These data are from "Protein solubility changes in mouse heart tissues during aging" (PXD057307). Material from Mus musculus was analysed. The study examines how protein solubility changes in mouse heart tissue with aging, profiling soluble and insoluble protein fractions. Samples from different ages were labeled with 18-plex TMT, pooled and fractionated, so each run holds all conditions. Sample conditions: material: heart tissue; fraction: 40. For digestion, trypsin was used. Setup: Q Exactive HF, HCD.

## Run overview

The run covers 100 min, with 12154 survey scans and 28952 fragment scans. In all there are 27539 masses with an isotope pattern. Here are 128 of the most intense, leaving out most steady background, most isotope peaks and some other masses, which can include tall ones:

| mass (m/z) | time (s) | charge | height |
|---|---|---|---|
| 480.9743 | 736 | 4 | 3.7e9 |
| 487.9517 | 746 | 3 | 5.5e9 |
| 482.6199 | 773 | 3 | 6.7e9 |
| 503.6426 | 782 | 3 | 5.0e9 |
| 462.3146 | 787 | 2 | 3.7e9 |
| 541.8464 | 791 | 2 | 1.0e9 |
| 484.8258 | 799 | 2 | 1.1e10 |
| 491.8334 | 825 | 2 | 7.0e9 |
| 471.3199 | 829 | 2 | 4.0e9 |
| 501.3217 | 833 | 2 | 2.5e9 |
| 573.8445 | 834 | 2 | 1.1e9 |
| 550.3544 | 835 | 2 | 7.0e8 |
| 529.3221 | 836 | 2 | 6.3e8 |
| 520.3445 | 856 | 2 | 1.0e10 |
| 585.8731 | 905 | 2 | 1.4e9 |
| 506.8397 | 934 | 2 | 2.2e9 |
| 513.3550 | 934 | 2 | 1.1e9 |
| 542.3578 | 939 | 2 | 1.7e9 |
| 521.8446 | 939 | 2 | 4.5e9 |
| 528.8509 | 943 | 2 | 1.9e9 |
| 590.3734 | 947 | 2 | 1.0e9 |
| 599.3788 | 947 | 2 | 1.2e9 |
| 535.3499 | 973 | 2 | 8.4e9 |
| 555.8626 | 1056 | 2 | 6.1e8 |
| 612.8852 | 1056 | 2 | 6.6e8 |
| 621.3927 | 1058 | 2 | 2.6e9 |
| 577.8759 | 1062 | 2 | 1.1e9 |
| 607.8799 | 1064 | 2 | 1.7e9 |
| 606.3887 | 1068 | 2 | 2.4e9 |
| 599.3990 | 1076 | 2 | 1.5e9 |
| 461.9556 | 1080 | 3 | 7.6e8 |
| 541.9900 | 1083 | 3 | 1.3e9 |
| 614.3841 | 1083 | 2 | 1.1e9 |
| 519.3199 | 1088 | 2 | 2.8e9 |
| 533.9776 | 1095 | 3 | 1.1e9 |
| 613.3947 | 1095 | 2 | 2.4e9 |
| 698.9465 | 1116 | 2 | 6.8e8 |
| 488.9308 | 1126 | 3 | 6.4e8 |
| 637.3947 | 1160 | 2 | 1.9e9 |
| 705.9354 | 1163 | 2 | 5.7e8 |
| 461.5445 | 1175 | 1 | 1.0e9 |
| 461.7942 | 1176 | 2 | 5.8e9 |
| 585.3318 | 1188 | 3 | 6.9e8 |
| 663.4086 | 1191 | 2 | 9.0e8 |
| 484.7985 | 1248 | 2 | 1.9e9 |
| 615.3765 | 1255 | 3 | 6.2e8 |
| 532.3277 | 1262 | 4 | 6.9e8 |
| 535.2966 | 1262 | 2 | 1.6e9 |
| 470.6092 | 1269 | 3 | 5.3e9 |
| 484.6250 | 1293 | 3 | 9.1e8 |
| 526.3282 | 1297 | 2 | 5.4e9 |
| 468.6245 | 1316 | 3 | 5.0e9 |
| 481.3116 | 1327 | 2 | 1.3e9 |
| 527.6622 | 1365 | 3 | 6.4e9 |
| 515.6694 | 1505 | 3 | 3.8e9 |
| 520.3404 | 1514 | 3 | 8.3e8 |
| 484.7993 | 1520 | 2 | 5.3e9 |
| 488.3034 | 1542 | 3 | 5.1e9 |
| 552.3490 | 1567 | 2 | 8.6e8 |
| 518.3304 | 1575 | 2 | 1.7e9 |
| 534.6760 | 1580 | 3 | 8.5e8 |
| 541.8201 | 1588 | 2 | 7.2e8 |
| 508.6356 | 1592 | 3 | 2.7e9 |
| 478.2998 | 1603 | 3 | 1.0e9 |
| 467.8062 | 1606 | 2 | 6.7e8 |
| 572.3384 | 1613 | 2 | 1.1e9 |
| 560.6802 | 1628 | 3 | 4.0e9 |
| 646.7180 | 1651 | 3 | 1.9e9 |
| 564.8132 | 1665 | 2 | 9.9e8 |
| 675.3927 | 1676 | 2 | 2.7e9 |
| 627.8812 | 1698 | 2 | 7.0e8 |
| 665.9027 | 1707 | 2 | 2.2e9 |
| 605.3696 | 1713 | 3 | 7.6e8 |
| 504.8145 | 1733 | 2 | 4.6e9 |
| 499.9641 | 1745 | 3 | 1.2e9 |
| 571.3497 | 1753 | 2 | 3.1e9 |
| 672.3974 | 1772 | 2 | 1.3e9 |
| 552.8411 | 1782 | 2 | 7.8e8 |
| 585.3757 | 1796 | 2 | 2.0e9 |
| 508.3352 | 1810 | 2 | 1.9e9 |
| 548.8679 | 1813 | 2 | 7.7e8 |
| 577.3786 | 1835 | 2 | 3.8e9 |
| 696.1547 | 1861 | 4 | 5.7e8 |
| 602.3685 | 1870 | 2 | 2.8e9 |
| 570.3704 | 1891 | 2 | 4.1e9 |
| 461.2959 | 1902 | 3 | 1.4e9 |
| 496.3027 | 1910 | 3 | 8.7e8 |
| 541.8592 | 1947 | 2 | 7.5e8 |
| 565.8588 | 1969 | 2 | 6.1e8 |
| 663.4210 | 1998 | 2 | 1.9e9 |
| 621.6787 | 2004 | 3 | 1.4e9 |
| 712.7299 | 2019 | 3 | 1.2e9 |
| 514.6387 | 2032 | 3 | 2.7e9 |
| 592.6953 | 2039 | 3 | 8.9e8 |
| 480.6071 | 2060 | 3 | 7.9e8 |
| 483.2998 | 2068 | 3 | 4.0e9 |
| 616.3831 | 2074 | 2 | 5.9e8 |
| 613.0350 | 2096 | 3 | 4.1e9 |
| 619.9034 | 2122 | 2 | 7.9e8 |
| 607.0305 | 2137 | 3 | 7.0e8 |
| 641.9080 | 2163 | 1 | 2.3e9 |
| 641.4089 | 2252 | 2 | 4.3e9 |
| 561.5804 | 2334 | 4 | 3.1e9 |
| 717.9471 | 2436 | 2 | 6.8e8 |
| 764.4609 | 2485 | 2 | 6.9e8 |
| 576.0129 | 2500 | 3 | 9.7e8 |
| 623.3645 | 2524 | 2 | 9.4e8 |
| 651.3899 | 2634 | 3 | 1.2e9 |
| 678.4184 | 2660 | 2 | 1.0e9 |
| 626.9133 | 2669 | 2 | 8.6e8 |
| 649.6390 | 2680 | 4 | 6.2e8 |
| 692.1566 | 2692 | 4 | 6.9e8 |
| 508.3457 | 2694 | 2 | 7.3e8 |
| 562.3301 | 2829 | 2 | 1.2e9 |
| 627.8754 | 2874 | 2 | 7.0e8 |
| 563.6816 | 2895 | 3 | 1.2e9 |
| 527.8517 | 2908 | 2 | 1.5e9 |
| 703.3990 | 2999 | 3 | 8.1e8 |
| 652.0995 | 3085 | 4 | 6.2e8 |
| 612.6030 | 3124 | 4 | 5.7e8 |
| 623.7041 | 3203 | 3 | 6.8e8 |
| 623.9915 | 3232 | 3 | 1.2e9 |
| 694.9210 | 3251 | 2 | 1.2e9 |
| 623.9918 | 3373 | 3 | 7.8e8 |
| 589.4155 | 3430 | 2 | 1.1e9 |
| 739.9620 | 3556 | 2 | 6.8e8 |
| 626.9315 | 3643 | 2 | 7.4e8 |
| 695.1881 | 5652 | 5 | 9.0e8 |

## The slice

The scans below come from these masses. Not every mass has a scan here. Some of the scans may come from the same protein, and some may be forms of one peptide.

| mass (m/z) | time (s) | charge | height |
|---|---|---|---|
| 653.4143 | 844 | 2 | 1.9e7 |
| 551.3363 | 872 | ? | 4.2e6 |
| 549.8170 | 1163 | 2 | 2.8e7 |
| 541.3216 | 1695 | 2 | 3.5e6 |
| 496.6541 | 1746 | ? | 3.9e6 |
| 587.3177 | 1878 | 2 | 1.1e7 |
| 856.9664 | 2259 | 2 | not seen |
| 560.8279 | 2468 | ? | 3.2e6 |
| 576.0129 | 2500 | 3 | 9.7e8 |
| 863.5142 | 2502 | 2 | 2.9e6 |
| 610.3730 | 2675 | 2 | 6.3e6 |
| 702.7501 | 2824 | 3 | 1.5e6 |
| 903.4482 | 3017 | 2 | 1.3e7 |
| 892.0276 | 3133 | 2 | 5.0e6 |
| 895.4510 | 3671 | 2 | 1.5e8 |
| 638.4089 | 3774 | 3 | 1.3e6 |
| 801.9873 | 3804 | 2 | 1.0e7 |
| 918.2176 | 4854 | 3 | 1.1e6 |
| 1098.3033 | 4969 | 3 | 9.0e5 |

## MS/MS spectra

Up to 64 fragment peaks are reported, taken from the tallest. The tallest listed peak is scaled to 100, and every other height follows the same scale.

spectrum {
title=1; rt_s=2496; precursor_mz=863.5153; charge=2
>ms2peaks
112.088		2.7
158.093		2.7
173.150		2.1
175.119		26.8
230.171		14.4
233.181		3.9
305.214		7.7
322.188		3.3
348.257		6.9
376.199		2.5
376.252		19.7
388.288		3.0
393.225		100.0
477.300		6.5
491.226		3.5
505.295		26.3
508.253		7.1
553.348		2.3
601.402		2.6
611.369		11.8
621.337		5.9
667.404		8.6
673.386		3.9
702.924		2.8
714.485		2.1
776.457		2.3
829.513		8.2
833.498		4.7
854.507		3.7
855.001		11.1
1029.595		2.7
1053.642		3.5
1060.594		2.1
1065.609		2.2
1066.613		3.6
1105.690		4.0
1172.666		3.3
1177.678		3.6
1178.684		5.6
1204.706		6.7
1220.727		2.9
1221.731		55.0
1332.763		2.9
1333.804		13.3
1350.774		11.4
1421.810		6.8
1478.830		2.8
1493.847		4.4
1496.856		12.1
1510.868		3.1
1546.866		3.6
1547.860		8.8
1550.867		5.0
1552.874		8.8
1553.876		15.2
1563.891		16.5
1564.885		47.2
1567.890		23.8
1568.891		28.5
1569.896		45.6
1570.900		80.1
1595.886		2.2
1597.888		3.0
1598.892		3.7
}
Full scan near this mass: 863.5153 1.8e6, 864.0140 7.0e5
Candidate sequences: {"[+304.2071]-AEPAK[+304.2071]IDAFR": "confident, 99%"}
From: Phosphoglycerate kinase 1 (Pgk1, P09411)
Peak annotations: imm(R-NH3) = 112.088, y1-NH3 = 158.093, y1 = 175.119, intact tag = 305.214, y2 = 322.188, a1 = 348.257, y3-NH3 = 376.199, b1 = 376.252, y3 = 393.225, a2 = 477.300, y4-NH3 = 491.226, b2 = 505.295, y4 = 508.253, b5 2+ = 553.348, int PAK[+304.2071] = 601.402, y8 2+ = 611.369, y5 = 621.337, b7 2+ = 667.404, b4 = 673.386, b8 2+ = 702.924, int PAK[+304.2071]I = 714.485, b9 2+ = 776.457, int PAK[+304.2071]ID = 829.513, parent-H2O 2+ = 854.507, parent-NH3 2+ = 855.001, y6 = 1053.642, b5 = 1105.690, y8-NH3 = 1204.706, y8 = 1221.731, y9-H2O = 1332.763, b7 = 1333.804, y9 = 1350.774

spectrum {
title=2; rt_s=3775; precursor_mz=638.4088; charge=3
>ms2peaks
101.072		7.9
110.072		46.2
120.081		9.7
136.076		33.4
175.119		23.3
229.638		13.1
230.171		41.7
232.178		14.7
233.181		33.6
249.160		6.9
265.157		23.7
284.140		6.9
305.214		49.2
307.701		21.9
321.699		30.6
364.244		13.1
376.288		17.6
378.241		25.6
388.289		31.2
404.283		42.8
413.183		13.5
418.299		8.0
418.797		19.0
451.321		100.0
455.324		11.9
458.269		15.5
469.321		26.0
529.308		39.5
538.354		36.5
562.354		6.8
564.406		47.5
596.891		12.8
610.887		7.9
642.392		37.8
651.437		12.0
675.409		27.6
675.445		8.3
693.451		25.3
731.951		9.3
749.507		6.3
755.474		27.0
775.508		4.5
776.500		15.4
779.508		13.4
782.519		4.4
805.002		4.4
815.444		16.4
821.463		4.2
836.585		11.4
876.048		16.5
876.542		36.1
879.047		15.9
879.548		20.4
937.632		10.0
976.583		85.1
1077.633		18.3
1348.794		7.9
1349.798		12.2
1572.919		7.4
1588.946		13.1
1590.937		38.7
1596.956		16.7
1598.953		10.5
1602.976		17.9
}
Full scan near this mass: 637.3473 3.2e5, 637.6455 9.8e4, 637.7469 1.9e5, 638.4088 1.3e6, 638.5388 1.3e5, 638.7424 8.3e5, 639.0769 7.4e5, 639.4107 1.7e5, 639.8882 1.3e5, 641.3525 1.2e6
Candidate sequences: {"[+304.2071]-VK[+304.2071]TPWELK[+304.2071]": "confident, 99%"}
From: ATP synthase F(0) complex subunit 8 (Mtatp8, P03930)
Peak annotations: intact tag = 305.214, a1 = 376.288, b1 = 404.283, int PWE = 413.183, b2 2+ = 418.797, y1 = 451.321, b3 2+ = 469.321, y2 = 564.406, b5 2+ = 610.887, b6 2+ = 675.409, y3 = 693.451, b7 2+ = 731.951, y7 2+ = 755.474, b2 = 836.585, b3 = 937.632, y5 = 976.583, y6 = 1077.633, b6 = 1349.798

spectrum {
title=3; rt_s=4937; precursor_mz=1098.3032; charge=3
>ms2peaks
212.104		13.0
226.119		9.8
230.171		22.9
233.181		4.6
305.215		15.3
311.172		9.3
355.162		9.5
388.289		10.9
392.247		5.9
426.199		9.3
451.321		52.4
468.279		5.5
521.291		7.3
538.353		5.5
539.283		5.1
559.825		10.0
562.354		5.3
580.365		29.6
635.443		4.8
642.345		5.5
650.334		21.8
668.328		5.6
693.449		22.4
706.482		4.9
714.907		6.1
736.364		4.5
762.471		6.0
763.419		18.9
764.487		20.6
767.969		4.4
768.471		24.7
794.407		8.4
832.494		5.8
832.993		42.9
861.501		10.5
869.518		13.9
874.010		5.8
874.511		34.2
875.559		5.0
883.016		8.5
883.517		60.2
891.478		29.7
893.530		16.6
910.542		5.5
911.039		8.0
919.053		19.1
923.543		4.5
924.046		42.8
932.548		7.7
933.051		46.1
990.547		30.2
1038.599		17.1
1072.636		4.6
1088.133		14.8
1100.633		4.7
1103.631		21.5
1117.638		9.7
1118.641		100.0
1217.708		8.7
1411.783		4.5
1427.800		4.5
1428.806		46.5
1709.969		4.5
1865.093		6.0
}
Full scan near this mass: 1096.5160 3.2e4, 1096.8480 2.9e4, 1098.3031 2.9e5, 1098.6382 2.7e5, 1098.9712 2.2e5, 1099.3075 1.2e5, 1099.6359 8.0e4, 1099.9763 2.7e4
Candidate sequences: {"[+304.2071]-SEEIQVIK[+304.2071]ETVPNVPQEALEK[+304.2071]": "confident, 99%"}
From: von Willebrand factor A domain-containing protein 8 (Vwa8, Q8CC88)
Peak annotations: int PN = 212.104, int PQ = 226.119, intact tag = 305.215, int VPN = 311.172, int PQE = 355.162, b1 = 392.247, int PQEA = 426.199, y1 = 451.321, b2 = 521.291, int PQEAL = 539.283, y7 2+ = 559.825, y2-H2O = 562.354, y2 = 580.365, b3 = 650.334, int PQEALE = 668.328, y3 = 693.449, y10 2+ = 714.907, int K[+304.2071]ETV = 762.471, b4 = 763.419, y4 = 764.487, b8 2+ = 768.471, b9 2+ = 832.993, b10-H2O 2+ = 874.511, b10 2+ = 883.517, b5 = 891.478, y5 = 893.530, b11-H2O 2+ = 924.046, b11 2+ = 933.051, b6 = 990.547, b13 2+ = 1038.599, b14 2+ = 1088.133, y7-H2O = 1100.633, b7 = 1103.631, y7 = 1118.641, y8 = 1217.708, y10-NH3 = 1411.783, y10 = 1428.806, b11 = 1865.093

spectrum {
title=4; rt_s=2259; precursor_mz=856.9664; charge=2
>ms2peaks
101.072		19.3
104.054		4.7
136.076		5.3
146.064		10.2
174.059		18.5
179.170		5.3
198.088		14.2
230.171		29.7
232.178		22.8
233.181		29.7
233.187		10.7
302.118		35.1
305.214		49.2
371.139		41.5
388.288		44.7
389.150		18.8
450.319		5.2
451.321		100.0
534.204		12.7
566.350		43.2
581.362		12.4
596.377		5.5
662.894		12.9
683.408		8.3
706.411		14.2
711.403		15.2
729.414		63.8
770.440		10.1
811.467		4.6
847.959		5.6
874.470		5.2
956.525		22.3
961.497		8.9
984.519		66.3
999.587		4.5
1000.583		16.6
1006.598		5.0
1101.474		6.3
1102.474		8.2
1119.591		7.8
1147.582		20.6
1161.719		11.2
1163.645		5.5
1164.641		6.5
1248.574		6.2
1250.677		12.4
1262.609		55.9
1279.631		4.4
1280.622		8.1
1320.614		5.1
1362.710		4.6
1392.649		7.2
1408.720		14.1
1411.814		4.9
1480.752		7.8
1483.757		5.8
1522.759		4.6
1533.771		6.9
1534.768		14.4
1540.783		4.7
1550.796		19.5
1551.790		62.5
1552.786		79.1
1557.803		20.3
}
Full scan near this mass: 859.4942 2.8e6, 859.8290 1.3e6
Candidate sequences: {"[+42.0106]-MQSYK[+304.2071]YDK[+304.2071]": "confident, 99%"}
From: Phospholipid phosphatase 3 (Plpp3, Q99JY8)
Peak annotations: imm(Q) = 101.072, imm(M) = 104.054, imm(Y) = 136.076, a1 = 146.064, b1 = 174.059, b2 = 302.118, intact tag = 305.214, b3-H2O = 371.139, b3 = 389.150, y1 = 451.321, b4-H2O = 534.204, y2 = 566.350, y4 2+ = 581.362, int YK[+304.2071] = 596.377, y5 2+ = 662.894, int SYK[+304.2071] = 683.408, y6 2+ = 706.411, y3-H2O = 711.403, y3 = 729.414, y7 2+ = 770.440, int QSYK[+304.2071] = 811.467, parent-H2O 2+ = 847.959, int YK[+304.2071]YD = 874.470, a5 = 956.525, b5 = 984.519, a6 = 1119.591, b6 = 1147.582, y4 = 1161.719, b7 = 1262.609, y6 = 1411.814

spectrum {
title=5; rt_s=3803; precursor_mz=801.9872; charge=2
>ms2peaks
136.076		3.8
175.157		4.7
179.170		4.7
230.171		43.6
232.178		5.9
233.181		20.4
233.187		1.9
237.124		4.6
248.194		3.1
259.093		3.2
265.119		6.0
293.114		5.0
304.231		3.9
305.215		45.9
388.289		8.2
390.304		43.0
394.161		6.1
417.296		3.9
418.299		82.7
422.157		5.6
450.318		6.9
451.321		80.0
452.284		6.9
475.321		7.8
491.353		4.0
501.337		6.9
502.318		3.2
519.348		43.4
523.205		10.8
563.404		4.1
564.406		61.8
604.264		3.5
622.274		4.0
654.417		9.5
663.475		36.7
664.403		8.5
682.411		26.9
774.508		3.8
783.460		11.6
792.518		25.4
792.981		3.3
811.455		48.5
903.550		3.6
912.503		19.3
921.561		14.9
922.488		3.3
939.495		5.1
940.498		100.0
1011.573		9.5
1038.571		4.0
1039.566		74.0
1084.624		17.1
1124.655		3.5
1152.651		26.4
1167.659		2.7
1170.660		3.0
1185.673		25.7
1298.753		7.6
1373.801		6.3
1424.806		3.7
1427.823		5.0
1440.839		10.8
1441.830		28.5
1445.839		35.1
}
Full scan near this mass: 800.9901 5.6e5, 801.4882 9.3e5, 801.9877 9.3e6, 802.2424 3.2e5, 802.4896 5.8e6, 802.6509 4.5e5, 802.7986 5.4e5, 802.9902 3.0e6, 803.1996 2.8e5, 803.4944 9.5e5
Candidate sequences: {"[+304.2071]-LTYEEVLK[+304.2071]": "confident, 99%"}
From: Inter-alpha-trypsin inhibitor heavy chain H1 (Itih1, Q61702)
Peak annotations: imm(Y) = 136.076, int TY-CO = 237.124, int EE = 259.093, int TY = 265.119, int YE = 293.114, intact tag = 305.215, a1 = 390.304, int TYE = 394.161, b1 = 418.299, int YEE = 422.157, y1 = 451.321, a2 = 491.353, b2-H2O = 501.337, b2 = 519.348, int TYEE = 523.205, y2 = 564.406, a3 = 654.417, y3 = 663.475, b3-H2O = 664.403, b3 = 682.411, y4-H2O = 774.508, a4 = 783.460, y4 = 792.518, parent-H2O 2+ = 792.981, b4 = 811.455, y5-H2O = 903.550, a5 = 912.503, y5 = 921.561, b5-H2O = 922.488, b5 = 940.498, a6 = 1011.573, b6 = 1039.566, y6 = 1084.624, a7 = 1124.655, b7 = 1152.651, y7-H2O = 1167.659, y7 = 1185.673

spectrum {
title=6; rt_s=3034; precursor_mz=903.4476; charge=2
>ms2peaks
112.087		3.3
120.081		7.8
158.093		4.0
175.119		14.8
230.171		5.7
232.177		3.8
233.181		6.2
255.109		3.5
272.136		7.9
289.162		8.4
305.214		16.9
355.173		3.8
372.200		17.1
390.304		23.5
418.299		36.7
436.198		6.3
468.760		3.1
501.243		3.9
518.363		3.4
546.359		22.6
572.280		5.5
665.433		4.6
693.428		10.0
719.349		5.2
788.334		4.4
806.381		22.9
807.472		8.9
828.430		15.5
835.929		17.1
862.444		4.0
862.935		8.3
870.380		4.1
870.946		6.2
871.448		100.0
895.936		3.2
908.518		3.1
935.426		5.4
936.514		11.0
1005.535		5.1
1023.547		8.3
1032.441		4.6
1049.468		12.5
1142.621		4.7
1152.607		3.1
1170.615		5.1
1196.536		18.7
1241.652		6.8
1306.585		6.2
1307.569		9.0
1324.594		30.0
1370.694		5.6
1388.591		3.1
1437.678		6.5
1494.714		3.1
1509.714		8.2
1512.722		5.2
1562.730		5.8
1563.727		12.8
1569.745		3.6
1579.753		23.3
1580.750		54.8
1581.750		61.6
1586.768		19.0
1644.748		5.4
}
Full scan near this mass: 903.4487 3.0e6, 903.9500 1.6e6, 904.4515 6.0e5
Candidate sequences: {"[+304.2071]-IQFNESFAEM[+15.9949]NR": "confident, 99%"}
From: Cytochrome c oxidase subunit 4 isoform 1, mitochondrial (Cox4i1, P19783)
Peak annotations: imm(R-NH3) = 112.087, imm(F) = 120.081, y1-NH3 = 158.093, y1 = 175.119, y2-NH3 = 272.136, y2 = 289.162, intact tag = 305.214, y3-CH4SO = 372.200, a1 = 390.304, b1 = 418.299, y3 = 436.198, y4-CH4SO = 501.243, a2 = 518.363, b2 = 546.359, y5-CH4SO = 572.280, a3 = 665.433, b3 = 693.428, y6-CH4SO = 719.349, y7-CH4SO = 806.381, b4 = 807.472, y7 = 870.380, parent-CH4SO 2+ = 871.448, a5 = 908.518, y8-CH4SO = 935.426, b5 = 936.514, b6-H2O = 1005.535, b6 = 1023.547, y9-CH4SO = 1049.468, a7 = 1142.621, b7-H2O = 1152.607, b7 = 1170.615, y10-CH4SO = 1196.536, b8 = 1241.652, y11-CH4SO = 1324.594, b9 = 1370.694, y11 = 1388.591

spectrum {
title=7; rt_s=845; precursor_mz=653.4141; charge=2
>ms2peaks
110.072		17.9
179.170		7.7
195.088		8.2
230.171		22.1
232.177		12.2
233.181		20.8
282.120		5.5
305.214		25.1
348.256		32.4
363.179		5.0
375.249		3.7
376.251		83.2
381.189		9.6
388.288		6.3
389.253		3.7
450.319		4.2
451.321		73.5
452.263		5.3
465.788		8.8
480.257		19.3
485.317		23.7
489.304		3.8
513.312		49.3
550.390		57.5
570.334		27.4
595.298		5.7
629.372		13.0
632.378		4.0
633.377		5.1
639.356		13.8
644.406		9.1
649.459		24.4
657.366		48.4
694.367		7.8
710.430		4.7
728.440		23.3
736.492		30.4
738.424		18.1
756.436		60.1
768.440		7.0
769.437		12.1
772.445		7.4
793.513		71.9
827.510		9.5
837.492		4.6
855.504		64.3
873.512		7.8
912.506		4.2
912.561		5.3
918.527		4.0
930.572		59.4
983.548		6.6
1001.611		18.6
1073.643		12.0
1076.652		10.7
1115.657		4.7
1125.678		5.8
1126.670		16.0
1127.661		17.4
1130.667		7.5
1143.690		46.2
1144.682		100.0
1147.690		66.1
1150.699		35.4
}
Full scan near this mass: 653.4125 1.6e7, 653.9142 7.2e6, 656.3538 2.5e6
Candidate sequences: {"[+304.2071]-AHGSVVK[+304.2071]": "confident, 99%"}
From: Cytochrome c oxidase subunit 4 isoform 1, mitochondrial (Cox4i1, P19783)
Peak annotations: imm(H) = 110.072, int HG = 195.088, int HGS = 282.120, intact tag = 305.214, a1 = 348.256, b1 = 376.251, int HGSV = 381.189, y1 = 451.321, y6 2+ = 465.788, a2 = 485.317, b2 = 513.312, y2 = 550.390, b3 = 570.334, a4 = 629.372, b4-H2O = 639.356, parent-H2O 2+ = 644.406, y3 = 649.459, b4 = 657.366, a5 = 728.440, y4 = 736.492, b5-H2O = 738.424, b5 = 756.436, y5 = 793.513, a6 = 827.510, b6-H2O = 837.492, b6 = 855.504, y6-H2O = 912.561, y6 = 930.572

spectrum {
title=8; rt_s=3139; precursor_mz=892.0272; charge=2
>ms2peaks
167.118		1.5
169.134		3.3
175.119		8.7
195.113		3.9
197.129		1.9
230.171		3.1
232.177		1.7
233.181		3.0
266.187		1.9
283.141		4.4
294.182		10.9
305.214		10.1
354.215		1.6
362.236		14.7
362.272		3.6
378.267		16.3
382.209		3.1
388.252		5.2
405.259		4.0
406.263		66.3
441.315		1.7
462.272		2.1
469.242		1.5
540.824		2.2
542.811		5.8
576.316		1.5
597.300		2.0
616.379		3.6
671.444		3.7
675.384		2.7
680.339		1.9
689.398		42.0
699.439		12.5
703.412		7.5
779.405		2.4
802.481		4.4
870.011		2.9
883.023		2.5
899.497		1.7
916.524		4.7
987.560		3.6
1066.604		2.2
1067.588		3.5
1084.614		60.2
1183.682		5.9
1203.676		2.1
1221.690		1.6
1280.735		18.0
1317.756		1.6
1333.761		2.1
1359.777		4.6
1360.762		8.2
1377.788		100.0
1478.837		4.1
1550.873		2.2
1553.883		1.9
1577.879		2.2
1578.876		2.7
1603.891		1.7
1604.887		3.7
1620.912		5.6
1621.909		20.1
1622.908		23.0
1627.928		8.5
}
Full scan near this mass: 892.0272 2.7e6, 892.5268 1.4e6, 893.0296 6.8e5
Candidate sequences: {"[+304.2071]-TPPVPANVSGATVLR": "confident, 99%"}
From: Muscular LMNA-interacting protein (Mlip, Q5FW52)
Peak annotations: int PP-CO = 167.118, int PV-CO = 169.134, y1 = 175.119, int PP = 195.113, int PV = 197.129, int PAN = 283.141, int PPV = 294.182, intact tag = 305.214, a1 = 378.267, int VPAN = 382.209, b1 = 406.263, int PPVPA = 462.272, int PANVS = 469.242, y11 2+ = 542.811, int PPVPAN = 576.316, y6 = 616.379, a4 = 671.444, y14 2+ = 689.398, b4 = 699.439, y7 = 703.412, y8 = 802.481, parent-H2O 2+ = 883.023, y9-NH3 = 899.497, y9 = 916.524, y10 = 987.560, y11-H2O = 1066.604, y11-NH3 = 1067.588, y11 = 1084.614, y12 = 1183.682, y13 = 1280.735, y14-H2O = 1359.777, y14-NH3 = 1360.762, y14 = 1377.788

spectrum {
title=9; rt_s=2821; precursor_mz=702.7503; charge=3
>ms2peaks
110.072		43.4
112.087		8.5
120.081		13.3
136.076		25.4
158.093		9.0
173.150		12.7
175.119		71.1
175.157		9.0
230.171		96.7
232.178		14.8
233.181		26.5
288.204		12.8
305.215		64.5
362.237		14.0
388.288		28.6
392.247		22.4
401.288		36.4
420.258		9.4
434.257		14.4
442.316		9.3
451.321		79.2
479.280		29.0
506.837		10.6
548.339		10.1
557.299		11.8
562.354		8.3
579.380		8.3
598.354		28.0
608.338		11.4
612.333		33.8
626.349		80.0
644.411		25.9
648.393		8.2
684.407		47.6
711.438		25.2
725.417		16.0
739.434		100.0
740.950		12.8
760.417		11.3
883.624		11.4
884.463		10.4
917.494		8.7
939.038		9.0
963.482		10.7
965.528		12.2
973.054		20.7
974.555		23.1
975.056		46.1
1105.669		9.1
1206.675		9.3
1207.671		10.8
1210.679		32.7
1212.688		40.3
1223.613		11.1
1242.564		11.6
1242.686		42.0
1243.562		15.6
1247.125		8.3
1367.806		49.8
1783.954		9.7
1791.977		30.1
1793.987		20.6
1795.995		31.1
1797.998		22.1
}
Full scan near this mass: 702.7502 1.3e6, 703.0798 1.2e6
Candidate sequences: {"[+304.2071]-SSFLPEEEK[+304.2071]K[+304.2071]": "confident, 99%"}
From: Adenosine deaminase (Ada, P03958)
Peak annotations: imm(F) = 120.081, intact tag = 305.215, b1 = 392.247, y2 2+ = 442.316, y1 = 451.321, b2 = 479.280, y3 2+ = 506.837, y4-H2O 2+ = 562.354, a3 = 598.354, b3-H2O = 608.338, b3 = 626.349, y6 2+ = 684.407, a4 = 711.438, b4 = 739.434, y7 2+ = 740.950, y2 = 883.624, int PEEEK[+304.2071] = 917.494, b6 = 965.528, b8 = 1223.613, y6 = 1367.806

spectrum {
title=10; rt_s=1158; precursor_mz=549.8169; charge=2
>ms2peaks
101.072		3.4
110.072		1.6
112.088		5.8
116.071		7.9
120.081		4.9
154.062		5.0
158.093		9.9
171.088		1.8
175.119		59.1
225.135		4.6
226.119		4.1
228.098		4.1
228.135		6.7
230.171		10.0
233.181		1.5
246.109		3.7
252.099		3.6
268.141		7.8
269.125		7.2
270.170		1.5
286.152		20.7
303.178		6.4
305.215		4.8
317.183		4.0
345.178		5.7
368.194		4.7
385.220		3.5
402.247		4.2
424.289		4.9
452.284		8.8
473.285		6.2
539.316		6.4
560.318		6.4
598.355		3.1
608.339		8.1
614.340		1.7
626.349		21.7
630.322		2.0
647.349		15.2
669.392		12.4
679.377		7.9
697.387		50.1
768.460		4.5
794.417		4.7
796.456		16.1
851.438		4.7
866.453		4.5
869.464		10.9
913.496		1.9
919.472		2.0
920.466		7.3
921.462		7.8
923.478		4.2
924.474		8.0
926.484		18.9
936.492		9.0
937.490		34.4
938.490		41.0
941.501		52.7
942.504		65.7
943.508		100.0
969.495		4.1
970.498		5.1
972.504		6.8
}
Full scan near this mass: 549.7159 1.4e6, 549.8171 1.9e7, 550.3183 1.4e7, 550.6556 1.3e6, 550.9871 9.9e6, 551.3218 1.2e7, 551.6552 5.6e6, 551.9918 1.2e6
Candidate sequences: {"[+304.2071]-FSSAVQR": "confident, 99%"}
From: von Willebrand factor A domain-containing protein 8 (Vwa8, Q8CC88)
Peak annotations: imm(Q) = 101.072, imm(R-NH3) = 112.088, imm(F) = 120.081, y1-NH3 = 158.093, y1 = 175.119, int SSA-H2O = 228.098, int SSA = 246.109, y2-NH3 = 286.152, y2 = 303.178, intact tag = 305.215, int SSAV = 345.178, y3-NH3 = 385.220, y3 = 402.247, a1 = 424.289, b1 = 452.284, y4 = 473.285, b2 = 539.316, y5 = 560.318, a3 = 598.355, b3-H2O = 608.339, b3 = 626.349, y6-NH3 = 630.322, y6 = 647.349, a4 = 669.392, b4-H2O = 679.377, b4 = 697.387, a5 = 768.460, b5 = 796.456

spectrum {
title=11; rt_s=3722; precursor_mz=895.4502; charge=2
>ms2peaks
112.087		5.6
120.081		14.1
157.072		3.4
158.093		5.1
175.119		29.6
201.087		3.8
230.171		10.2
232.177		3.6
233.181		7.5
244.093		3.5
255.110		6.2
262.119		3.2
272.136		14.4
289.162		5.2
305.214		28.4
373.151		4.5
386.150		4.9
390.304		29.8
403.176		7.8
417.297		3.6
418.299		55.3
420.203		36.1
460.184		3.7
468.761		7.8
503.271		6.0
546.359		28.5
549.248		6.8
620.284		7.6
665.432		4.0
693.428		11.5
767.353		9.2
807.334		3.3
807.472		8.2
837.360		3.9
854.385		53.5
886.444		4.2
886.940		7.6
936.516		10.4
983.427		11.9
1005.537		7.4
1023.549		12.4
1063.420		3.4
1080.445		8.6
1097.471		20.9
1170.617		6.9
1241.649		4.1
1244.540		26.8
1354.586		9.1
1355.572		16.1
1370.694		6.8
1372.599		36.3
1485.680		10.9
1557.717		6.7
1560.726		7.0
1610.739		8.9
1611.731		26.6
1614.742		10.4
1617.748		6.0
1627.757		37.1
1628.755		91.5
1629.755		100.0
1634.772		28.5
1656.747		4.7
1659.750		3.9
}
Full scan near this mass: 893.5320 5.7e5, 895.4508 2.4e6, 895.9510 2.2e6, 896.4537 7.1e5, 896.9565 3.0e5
Relative to scan 6, the neutral mass is about 15.99 Da lighter. Shared peaks include that scan's b4, b5, b6, b7, b8, b9, y1 and y2. Moved by the same mass: scan 6's y3 to 420.203, y7 to 854.385, y11 to 1372.599.
Candidate sequences: {"[+304.2071]-IQFNESFAEMNR": "confident, 99%"}
From: Cytochrome c oxidase subunit 4 isoform 1, mitochondrial (Cox4i1, P19783)
Peak annotations: imm(R-NH3) = 112.087, imm(F) = 120.081, y1-NH3 = 158.093, y1 = 175.119, int AE = 201.087, int NE = 244.093, int FN = 262.119, y2-NH3 = 272.136, y2 = 289.162, intact tag = 305.214, a1 = 390.304, y3-NH3 = 403.176, b1 = 418.299, y3 = 420.203, b2 = 546.359, y4 = 549.248, y5 = 620.284, a3 = 665.432, b3 = 693.428, y6 = 767.353, b4 = 807.472, y7-NH3 = 837.360, y7 = 854.385, parent-H2O 2+ = 886.444, parent-NH3 2+ = 886.940, b5 = 936.516, y8 = 983.427, b6-H2O = 1005.537, b6 = 1023.549, y9-NH3 = 1080.445, y9 = 1097.471, b7 = 1170.617, b8 = 1241.649, y10 = 1244.540, y11-H2O = 1354.586, y11-NH3 = 1355.572, b9 = 1370.694, y11 = 1372.599

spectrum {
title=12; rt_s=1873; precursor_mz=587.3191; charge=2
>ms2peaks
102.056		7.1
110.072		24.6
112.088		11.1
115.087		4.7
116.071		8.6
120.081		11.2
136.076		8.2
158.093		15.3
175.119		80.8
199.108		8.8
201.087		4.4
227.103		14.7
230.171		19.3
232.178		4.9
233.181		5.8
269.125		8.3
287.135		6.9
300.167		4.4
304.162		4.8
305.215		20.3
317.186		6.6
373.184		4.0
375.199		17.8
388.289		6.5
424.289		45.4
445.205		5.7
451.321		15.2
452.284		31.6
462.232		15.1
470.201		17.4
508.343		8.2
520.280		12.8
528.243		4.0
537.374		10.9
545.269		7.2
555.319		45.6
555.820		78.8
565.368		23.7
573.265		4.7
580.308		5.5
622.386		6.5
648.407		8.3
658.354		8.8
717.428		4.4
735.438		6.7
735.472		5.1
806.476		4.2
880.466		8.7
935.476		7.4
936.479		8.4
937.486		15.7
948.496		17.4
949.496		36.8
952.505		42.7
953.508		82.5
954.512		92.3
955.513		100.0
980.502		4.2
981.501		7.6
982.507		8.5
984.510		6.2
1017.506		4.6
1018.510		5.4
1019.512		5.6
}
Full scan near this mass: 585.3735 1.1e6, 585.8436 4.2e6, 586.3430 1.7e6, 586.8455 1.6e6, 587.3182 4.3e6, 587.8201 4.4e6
Candidate sequences: {"[+304.2071]-FLM[+15.9949]SAER": "confident, 99%"}
From: von Willebrand factor A domain-containing protein 8 (Vwa8, Q8CC88)
Peak annotations: imm(E) = 102.056, imm(R-NH3) = 112.088, imm(F) = 120.081, y1-NH3 = 158.093, y1 = 175.119, y2-NH3 = 287.135, y2 = 304.162, intact tag = 305.215, y3 = 375.199, a1 = 424.289, y4-NH3 = 445.205, b1 = 452.284, y4 = 462.232, a2 = 537.374, y5-CH4SO = 545.269, parent-CH4SO 2+ = 555.319, b2 = 565.368, b3-CH4SO = 648.407, y6-CH4SO = 658.354, b4-CH4SO = 735.438, b5-CH4SO = 806.476, b6-H2O = 981.501, b6-H2O isotope = 982.507

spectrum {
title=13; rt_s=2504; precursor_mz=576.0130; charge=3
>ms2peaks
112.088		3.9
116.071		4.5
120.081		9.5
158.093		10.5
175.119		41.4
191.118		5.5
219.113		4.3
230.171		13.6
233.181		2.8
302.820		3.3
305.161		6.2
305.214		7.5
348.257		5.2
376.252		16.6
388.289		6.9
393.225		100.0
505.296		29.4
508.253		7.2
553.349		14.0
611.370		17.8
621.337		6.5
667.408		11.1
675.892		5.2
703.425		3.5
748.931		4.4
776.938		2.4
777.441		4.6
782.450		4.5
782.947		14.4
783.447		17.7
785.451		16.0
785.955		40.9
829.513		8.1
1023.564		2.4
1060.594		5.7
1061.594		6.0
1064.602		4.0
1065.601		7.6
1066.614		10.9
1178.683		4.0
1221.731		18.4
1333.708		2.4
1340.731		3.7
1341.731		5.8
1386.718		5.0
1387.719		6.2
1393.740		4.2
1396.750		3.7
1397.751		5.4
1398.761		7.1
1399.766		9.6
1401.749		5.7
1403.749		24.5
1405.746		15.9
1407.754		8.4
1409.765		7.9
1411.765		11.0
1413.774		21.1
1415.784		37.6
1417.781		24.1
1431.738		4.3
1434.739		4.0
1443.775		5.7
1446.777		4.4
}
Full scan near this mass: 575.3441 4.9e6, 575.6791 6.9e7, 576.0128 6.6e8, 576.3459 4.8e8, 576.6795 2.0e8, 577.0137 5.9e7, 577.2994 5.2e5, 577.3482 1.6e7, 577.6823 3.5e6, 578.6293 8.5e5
The same neutral mass as scan 1, at another charge and at about the same time. The peaks in common include that scan's b5 2+, b7 2+, y1, y3, y4, y5, y8 and y8 2+.
Candidate sequences: {"[+304.2071]-AEPAK[+304.2071]IDAFR": "confident, 99%"}
From: Phosphoglycerate kinase 1 (Pgk1, P09411)
Peak annotations: imm(R-NH3) = 112.088, imm(F) = 120.081, y1-NH3 = 158.093, y1 = 175.119, int AF-CO = 191.118, int AF = 219.113, y2-NH3 = 305.161, intact tag = 305.214, a1 = 348.257, b1 = 376.252, y3 = 393.225, b2 = 505.296, y4 = 508.253, b5 2+ = 553.349, y8 2+ = 611.370, y5 = 621.337, b7 2+ = 667.408, y9 2+ = 675.892, int PAK[+304.2071]ID = 829.513, y8 = 1221.731

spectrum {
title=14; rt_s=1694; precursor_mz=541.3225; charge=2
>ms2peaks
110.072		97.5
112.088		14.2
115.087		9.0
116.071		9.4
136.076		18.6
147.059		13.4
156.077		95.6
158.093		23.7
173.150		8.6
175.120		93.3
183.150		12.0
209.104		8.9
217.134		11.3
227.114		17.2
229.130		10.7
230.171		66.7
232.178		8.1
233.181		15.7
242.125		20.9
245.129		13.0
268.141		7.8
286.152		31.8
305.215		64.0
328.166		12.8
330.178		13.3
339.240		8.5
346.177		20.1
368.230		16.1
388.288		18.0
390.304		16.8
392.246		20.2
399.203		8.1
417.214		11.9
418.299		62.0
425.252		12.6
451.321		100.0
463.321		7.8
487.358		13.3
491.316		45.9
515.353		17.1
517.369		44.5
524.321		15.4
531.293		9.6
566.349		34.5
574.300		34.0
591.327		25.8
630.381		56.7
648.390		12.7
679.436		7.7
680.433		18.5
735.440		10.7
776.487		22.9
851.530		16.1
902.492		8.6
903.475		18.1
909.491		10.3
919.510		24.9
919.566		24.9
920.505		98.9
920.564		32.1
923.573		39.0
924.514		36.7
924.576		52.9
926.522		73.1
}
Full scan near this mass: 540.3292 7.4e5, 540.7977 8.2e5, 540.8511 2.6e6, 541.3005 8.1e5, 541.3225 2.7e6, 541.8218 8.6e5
Candidate sequences: {"[+304.2071]-SVPFTAR": "probable, 90%"}
From: Formin-like protein 3 (Fmnl3, Q6ZPF4)
Peak annotations: imm(R-NH3) = 112.088, y1-NH3 = 158.093, y1 = 175.120, y2-NH3 = 229.130, intact tag = 305.215, y3-NH3 = 330.178, b1 = 392.246, a2 = 463.321, b2 = 491.316, y5-NH3 = 574.300, y5 = 591.327, b4 = 735.440

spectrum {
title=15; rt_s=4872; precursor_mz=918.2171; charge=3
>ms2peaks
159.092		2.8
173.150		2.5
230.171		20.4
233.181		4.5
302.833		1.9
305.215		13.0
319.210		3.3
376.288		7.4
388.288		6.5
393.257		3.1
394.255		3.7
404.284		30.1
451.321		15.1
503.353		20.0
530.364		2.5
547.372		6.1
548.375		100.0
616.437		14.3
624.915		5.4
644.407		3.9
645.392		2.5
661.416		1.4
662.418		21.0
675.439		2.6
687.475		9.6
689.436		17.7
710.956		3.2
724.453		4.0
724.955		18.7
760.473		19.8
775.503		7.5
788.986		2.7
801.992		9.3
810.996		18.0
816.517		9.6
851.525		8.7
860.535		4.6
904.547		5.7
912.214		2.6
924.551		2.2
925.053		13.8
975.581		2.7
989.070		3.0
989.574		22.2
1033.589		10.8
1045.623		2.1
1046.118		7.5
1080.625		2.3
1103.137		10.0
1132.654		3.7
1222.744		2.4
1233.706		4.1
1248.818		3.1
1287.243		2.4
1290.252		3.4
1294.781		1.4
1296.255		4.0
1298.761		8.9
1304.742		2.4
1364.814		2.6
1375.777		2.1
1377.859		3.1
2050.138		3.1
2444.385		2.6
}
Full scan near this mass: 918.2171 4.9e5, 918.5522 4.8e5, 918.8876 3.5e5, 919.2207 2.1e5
Candidate sequences: {"[+304.2071]-VVIAEK[+304.2071]EAATVEELNPK[+304.2071]": "confident, 99%"}
From: Nucleosome assembly protein 1-like 4 (Nap1l4, Q78ZA7)
Peak annotations: intact tag = 305.215, a1 = 376.288, b1 = 404.284, y1 = 451.321, b2 = 503.353, y2-H2O = 530.364, y2 = 548.375, b3 = 616.437, b6 2+ = 624.915, y3-H2O = 644.407, y3-NH3 = 645.392, y3 = 662.418, b4 = 687.475, b7 2+ = 689.436, b8 2+ = 724.955, b9 2+ = 760.473, y4 = 775.503, b10-H2O 2+ = 801.992, b10 2+ = 810.996, b5 = 816.517, b11-H2O 2+ = 851.525, b11 2+ = 860.535, y5 = 904.547, parent-H2O 3+ = 912.214, b12 2+ = 925.053, b13 2+ = 989.574, y6 = 1033.589, b14 2+ = 1046.118, b15 2+ = 1103.137, y7 = 1132.654, y8 = 1233.706, b6 = 1248.818, y9 = 1304.742, y10 = 1375.777, b7 = 1377.859

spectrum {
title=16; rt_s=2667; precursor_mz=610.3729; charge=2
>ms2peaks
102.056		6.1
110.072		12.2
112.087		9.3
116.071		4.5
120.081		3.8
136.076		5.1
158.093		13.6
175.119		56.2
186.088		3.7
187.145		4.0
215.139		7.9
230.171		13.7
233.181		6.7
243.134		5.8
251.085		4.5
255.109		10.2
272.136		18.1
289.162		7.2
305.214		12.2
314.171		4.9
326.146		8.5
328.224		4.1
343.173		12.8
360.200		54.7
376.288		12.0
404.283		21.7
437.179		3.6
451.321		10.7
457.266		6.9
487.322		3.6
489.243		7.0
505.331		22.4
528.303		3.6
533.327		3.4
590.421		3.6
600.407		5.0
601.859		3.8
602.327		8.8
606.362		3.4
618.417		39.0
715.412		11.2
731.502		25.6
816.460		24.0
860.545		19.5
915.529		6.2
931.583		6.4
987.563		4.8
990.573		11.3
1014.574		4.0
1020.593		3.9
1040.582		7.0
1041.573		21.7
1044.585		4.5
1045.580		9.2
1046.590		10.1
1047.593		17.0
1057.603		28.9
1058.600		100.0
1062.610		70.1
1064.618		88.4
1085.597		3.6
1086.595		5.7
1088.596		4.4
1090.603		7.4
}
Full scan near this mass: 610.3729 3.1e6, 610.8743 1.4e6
Candidate sequences: {"[+304.2071]-VTLLEANR": "confident, 99%"}
From: Formin-like protein 3 (Fmnl3, Q6ZPF4) (or a close relative)
Peak annotations: imm(E) = 102.056, imm(R-NH3) = 112.087, y1-NH3 = 158.093, y1 = 175.119, y2-NH3 = 272.136, y2 = 289.162, intact tag = 305.214, int LEA = 314.171, int TLL = 328.224, y3-NH3 = 343.173, y3 = 360.200, a1 = 376.288, b1 = 404.283, int TLLE = 457.266, b2-H2O = 487.322, y4 = 489.243, b2 = 505.331, a3 = 590.421, b3-H2O = 600.407, parent-NH3 2+ = 601.859, y5 = 602.327, b3 = 618.417, y6 = 715.412, b4 = 731.502, y7 = 816.460, b5 = 860.545, b6 = 931.583

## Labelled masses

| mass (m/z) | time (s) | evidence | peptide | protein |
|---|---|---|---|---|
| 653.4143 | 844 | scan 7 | [+304.2071]-AHGSVVK[+304.2071] | Cox4i1 |
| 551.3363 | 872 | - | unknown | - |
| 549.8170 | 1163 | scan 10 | [+304.2071]-FSSAVQR | Vwa8 |
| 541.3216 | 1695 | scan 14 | [+304.2071]-SVPFTAR | Fmnl3 |
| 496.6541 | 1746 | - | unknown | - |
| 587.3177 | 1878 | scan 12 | [+304.2071]-FLM[+15.9949]SAER | Vwa8 |
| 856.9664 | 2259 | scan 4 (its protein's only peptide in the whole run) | [+42.0106]-MQSYK[+304.2071]YDK[+304.2071] | Plpp3 (rests on one peptide) |
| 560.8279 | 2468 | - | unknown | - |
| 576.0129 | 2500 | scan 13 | [+304.2071]-AEPAK[+304.2071]IDAFR | Pgk1 |
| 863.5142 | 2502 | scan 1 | [+304.2071]-AEPAK[+304.2071]IDAFR | Pgk1 |
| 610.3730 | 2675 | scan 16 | [+304.2071]-VTLLEANR | Fmnl3 (or a close relative) |
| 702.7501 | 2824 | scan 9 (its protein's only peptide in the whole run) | [+304.2071]-SSFLPEEEK[+304.2071]K[+304.2071] | Ada (rests on one peptide) |
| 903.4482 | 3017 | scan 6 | [+304.2071]-IQFNESFAEM[+15.9949]NR | Cox4i1 |
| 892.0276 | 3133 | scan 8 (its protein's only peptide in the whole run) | [+304.2071]-TPPVPANVSGATVLR | Mlip (rests on one peptide) |
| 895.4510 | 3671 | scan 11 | [+304.2071]-IQFNESFAEMNR | Cox4i1 |
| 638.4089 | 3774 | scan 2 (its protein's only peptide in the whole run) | [+304.2071]-VK[+304.2071]TPWELK[+304.2071] | Mtatp8 (rests on one peptide) |
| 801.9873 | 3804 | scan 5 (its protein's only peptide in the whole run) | [+304.2071]-LTYEEVLK[+304.2071] | Itih1 (rests on one peptide) |
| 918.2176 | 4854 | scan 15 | [+304.2071]-VVIAEK[+304.2071]EAATVEELNPK[+304.2071] | Nap1l4 |
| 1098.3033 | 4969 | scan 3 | [+304.2071]-SEEIQVIK[+304.2071]ETVPNVPQEALEK[+304.2071] | Vwa8 |

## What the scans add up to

- Scans 3, 10 and 12: 3 peptides of von Willebrand factor A domain-containing protein 8 (Vwa8, Q8CC88). These scans cover residues 204-210, 613-633 and 1643-1649 of its 1905 residues.
- Scans 6, 7 and 11: 2 peptides of Cytochrome c oxidase subunit 4 isoform 1, mitochondrial (Cox4i1, P19783). These scans cover residues 23-29 and 84-95 of its 169 residues.
- Scans 14 and 16: 2 peptides of Formin-like protein 3 (Fmnl3, Q6ZPF4). These scans cover residues 636-643 and 1002-1008 of its 1028 residues. 1 of the peptides could also come from a close relative.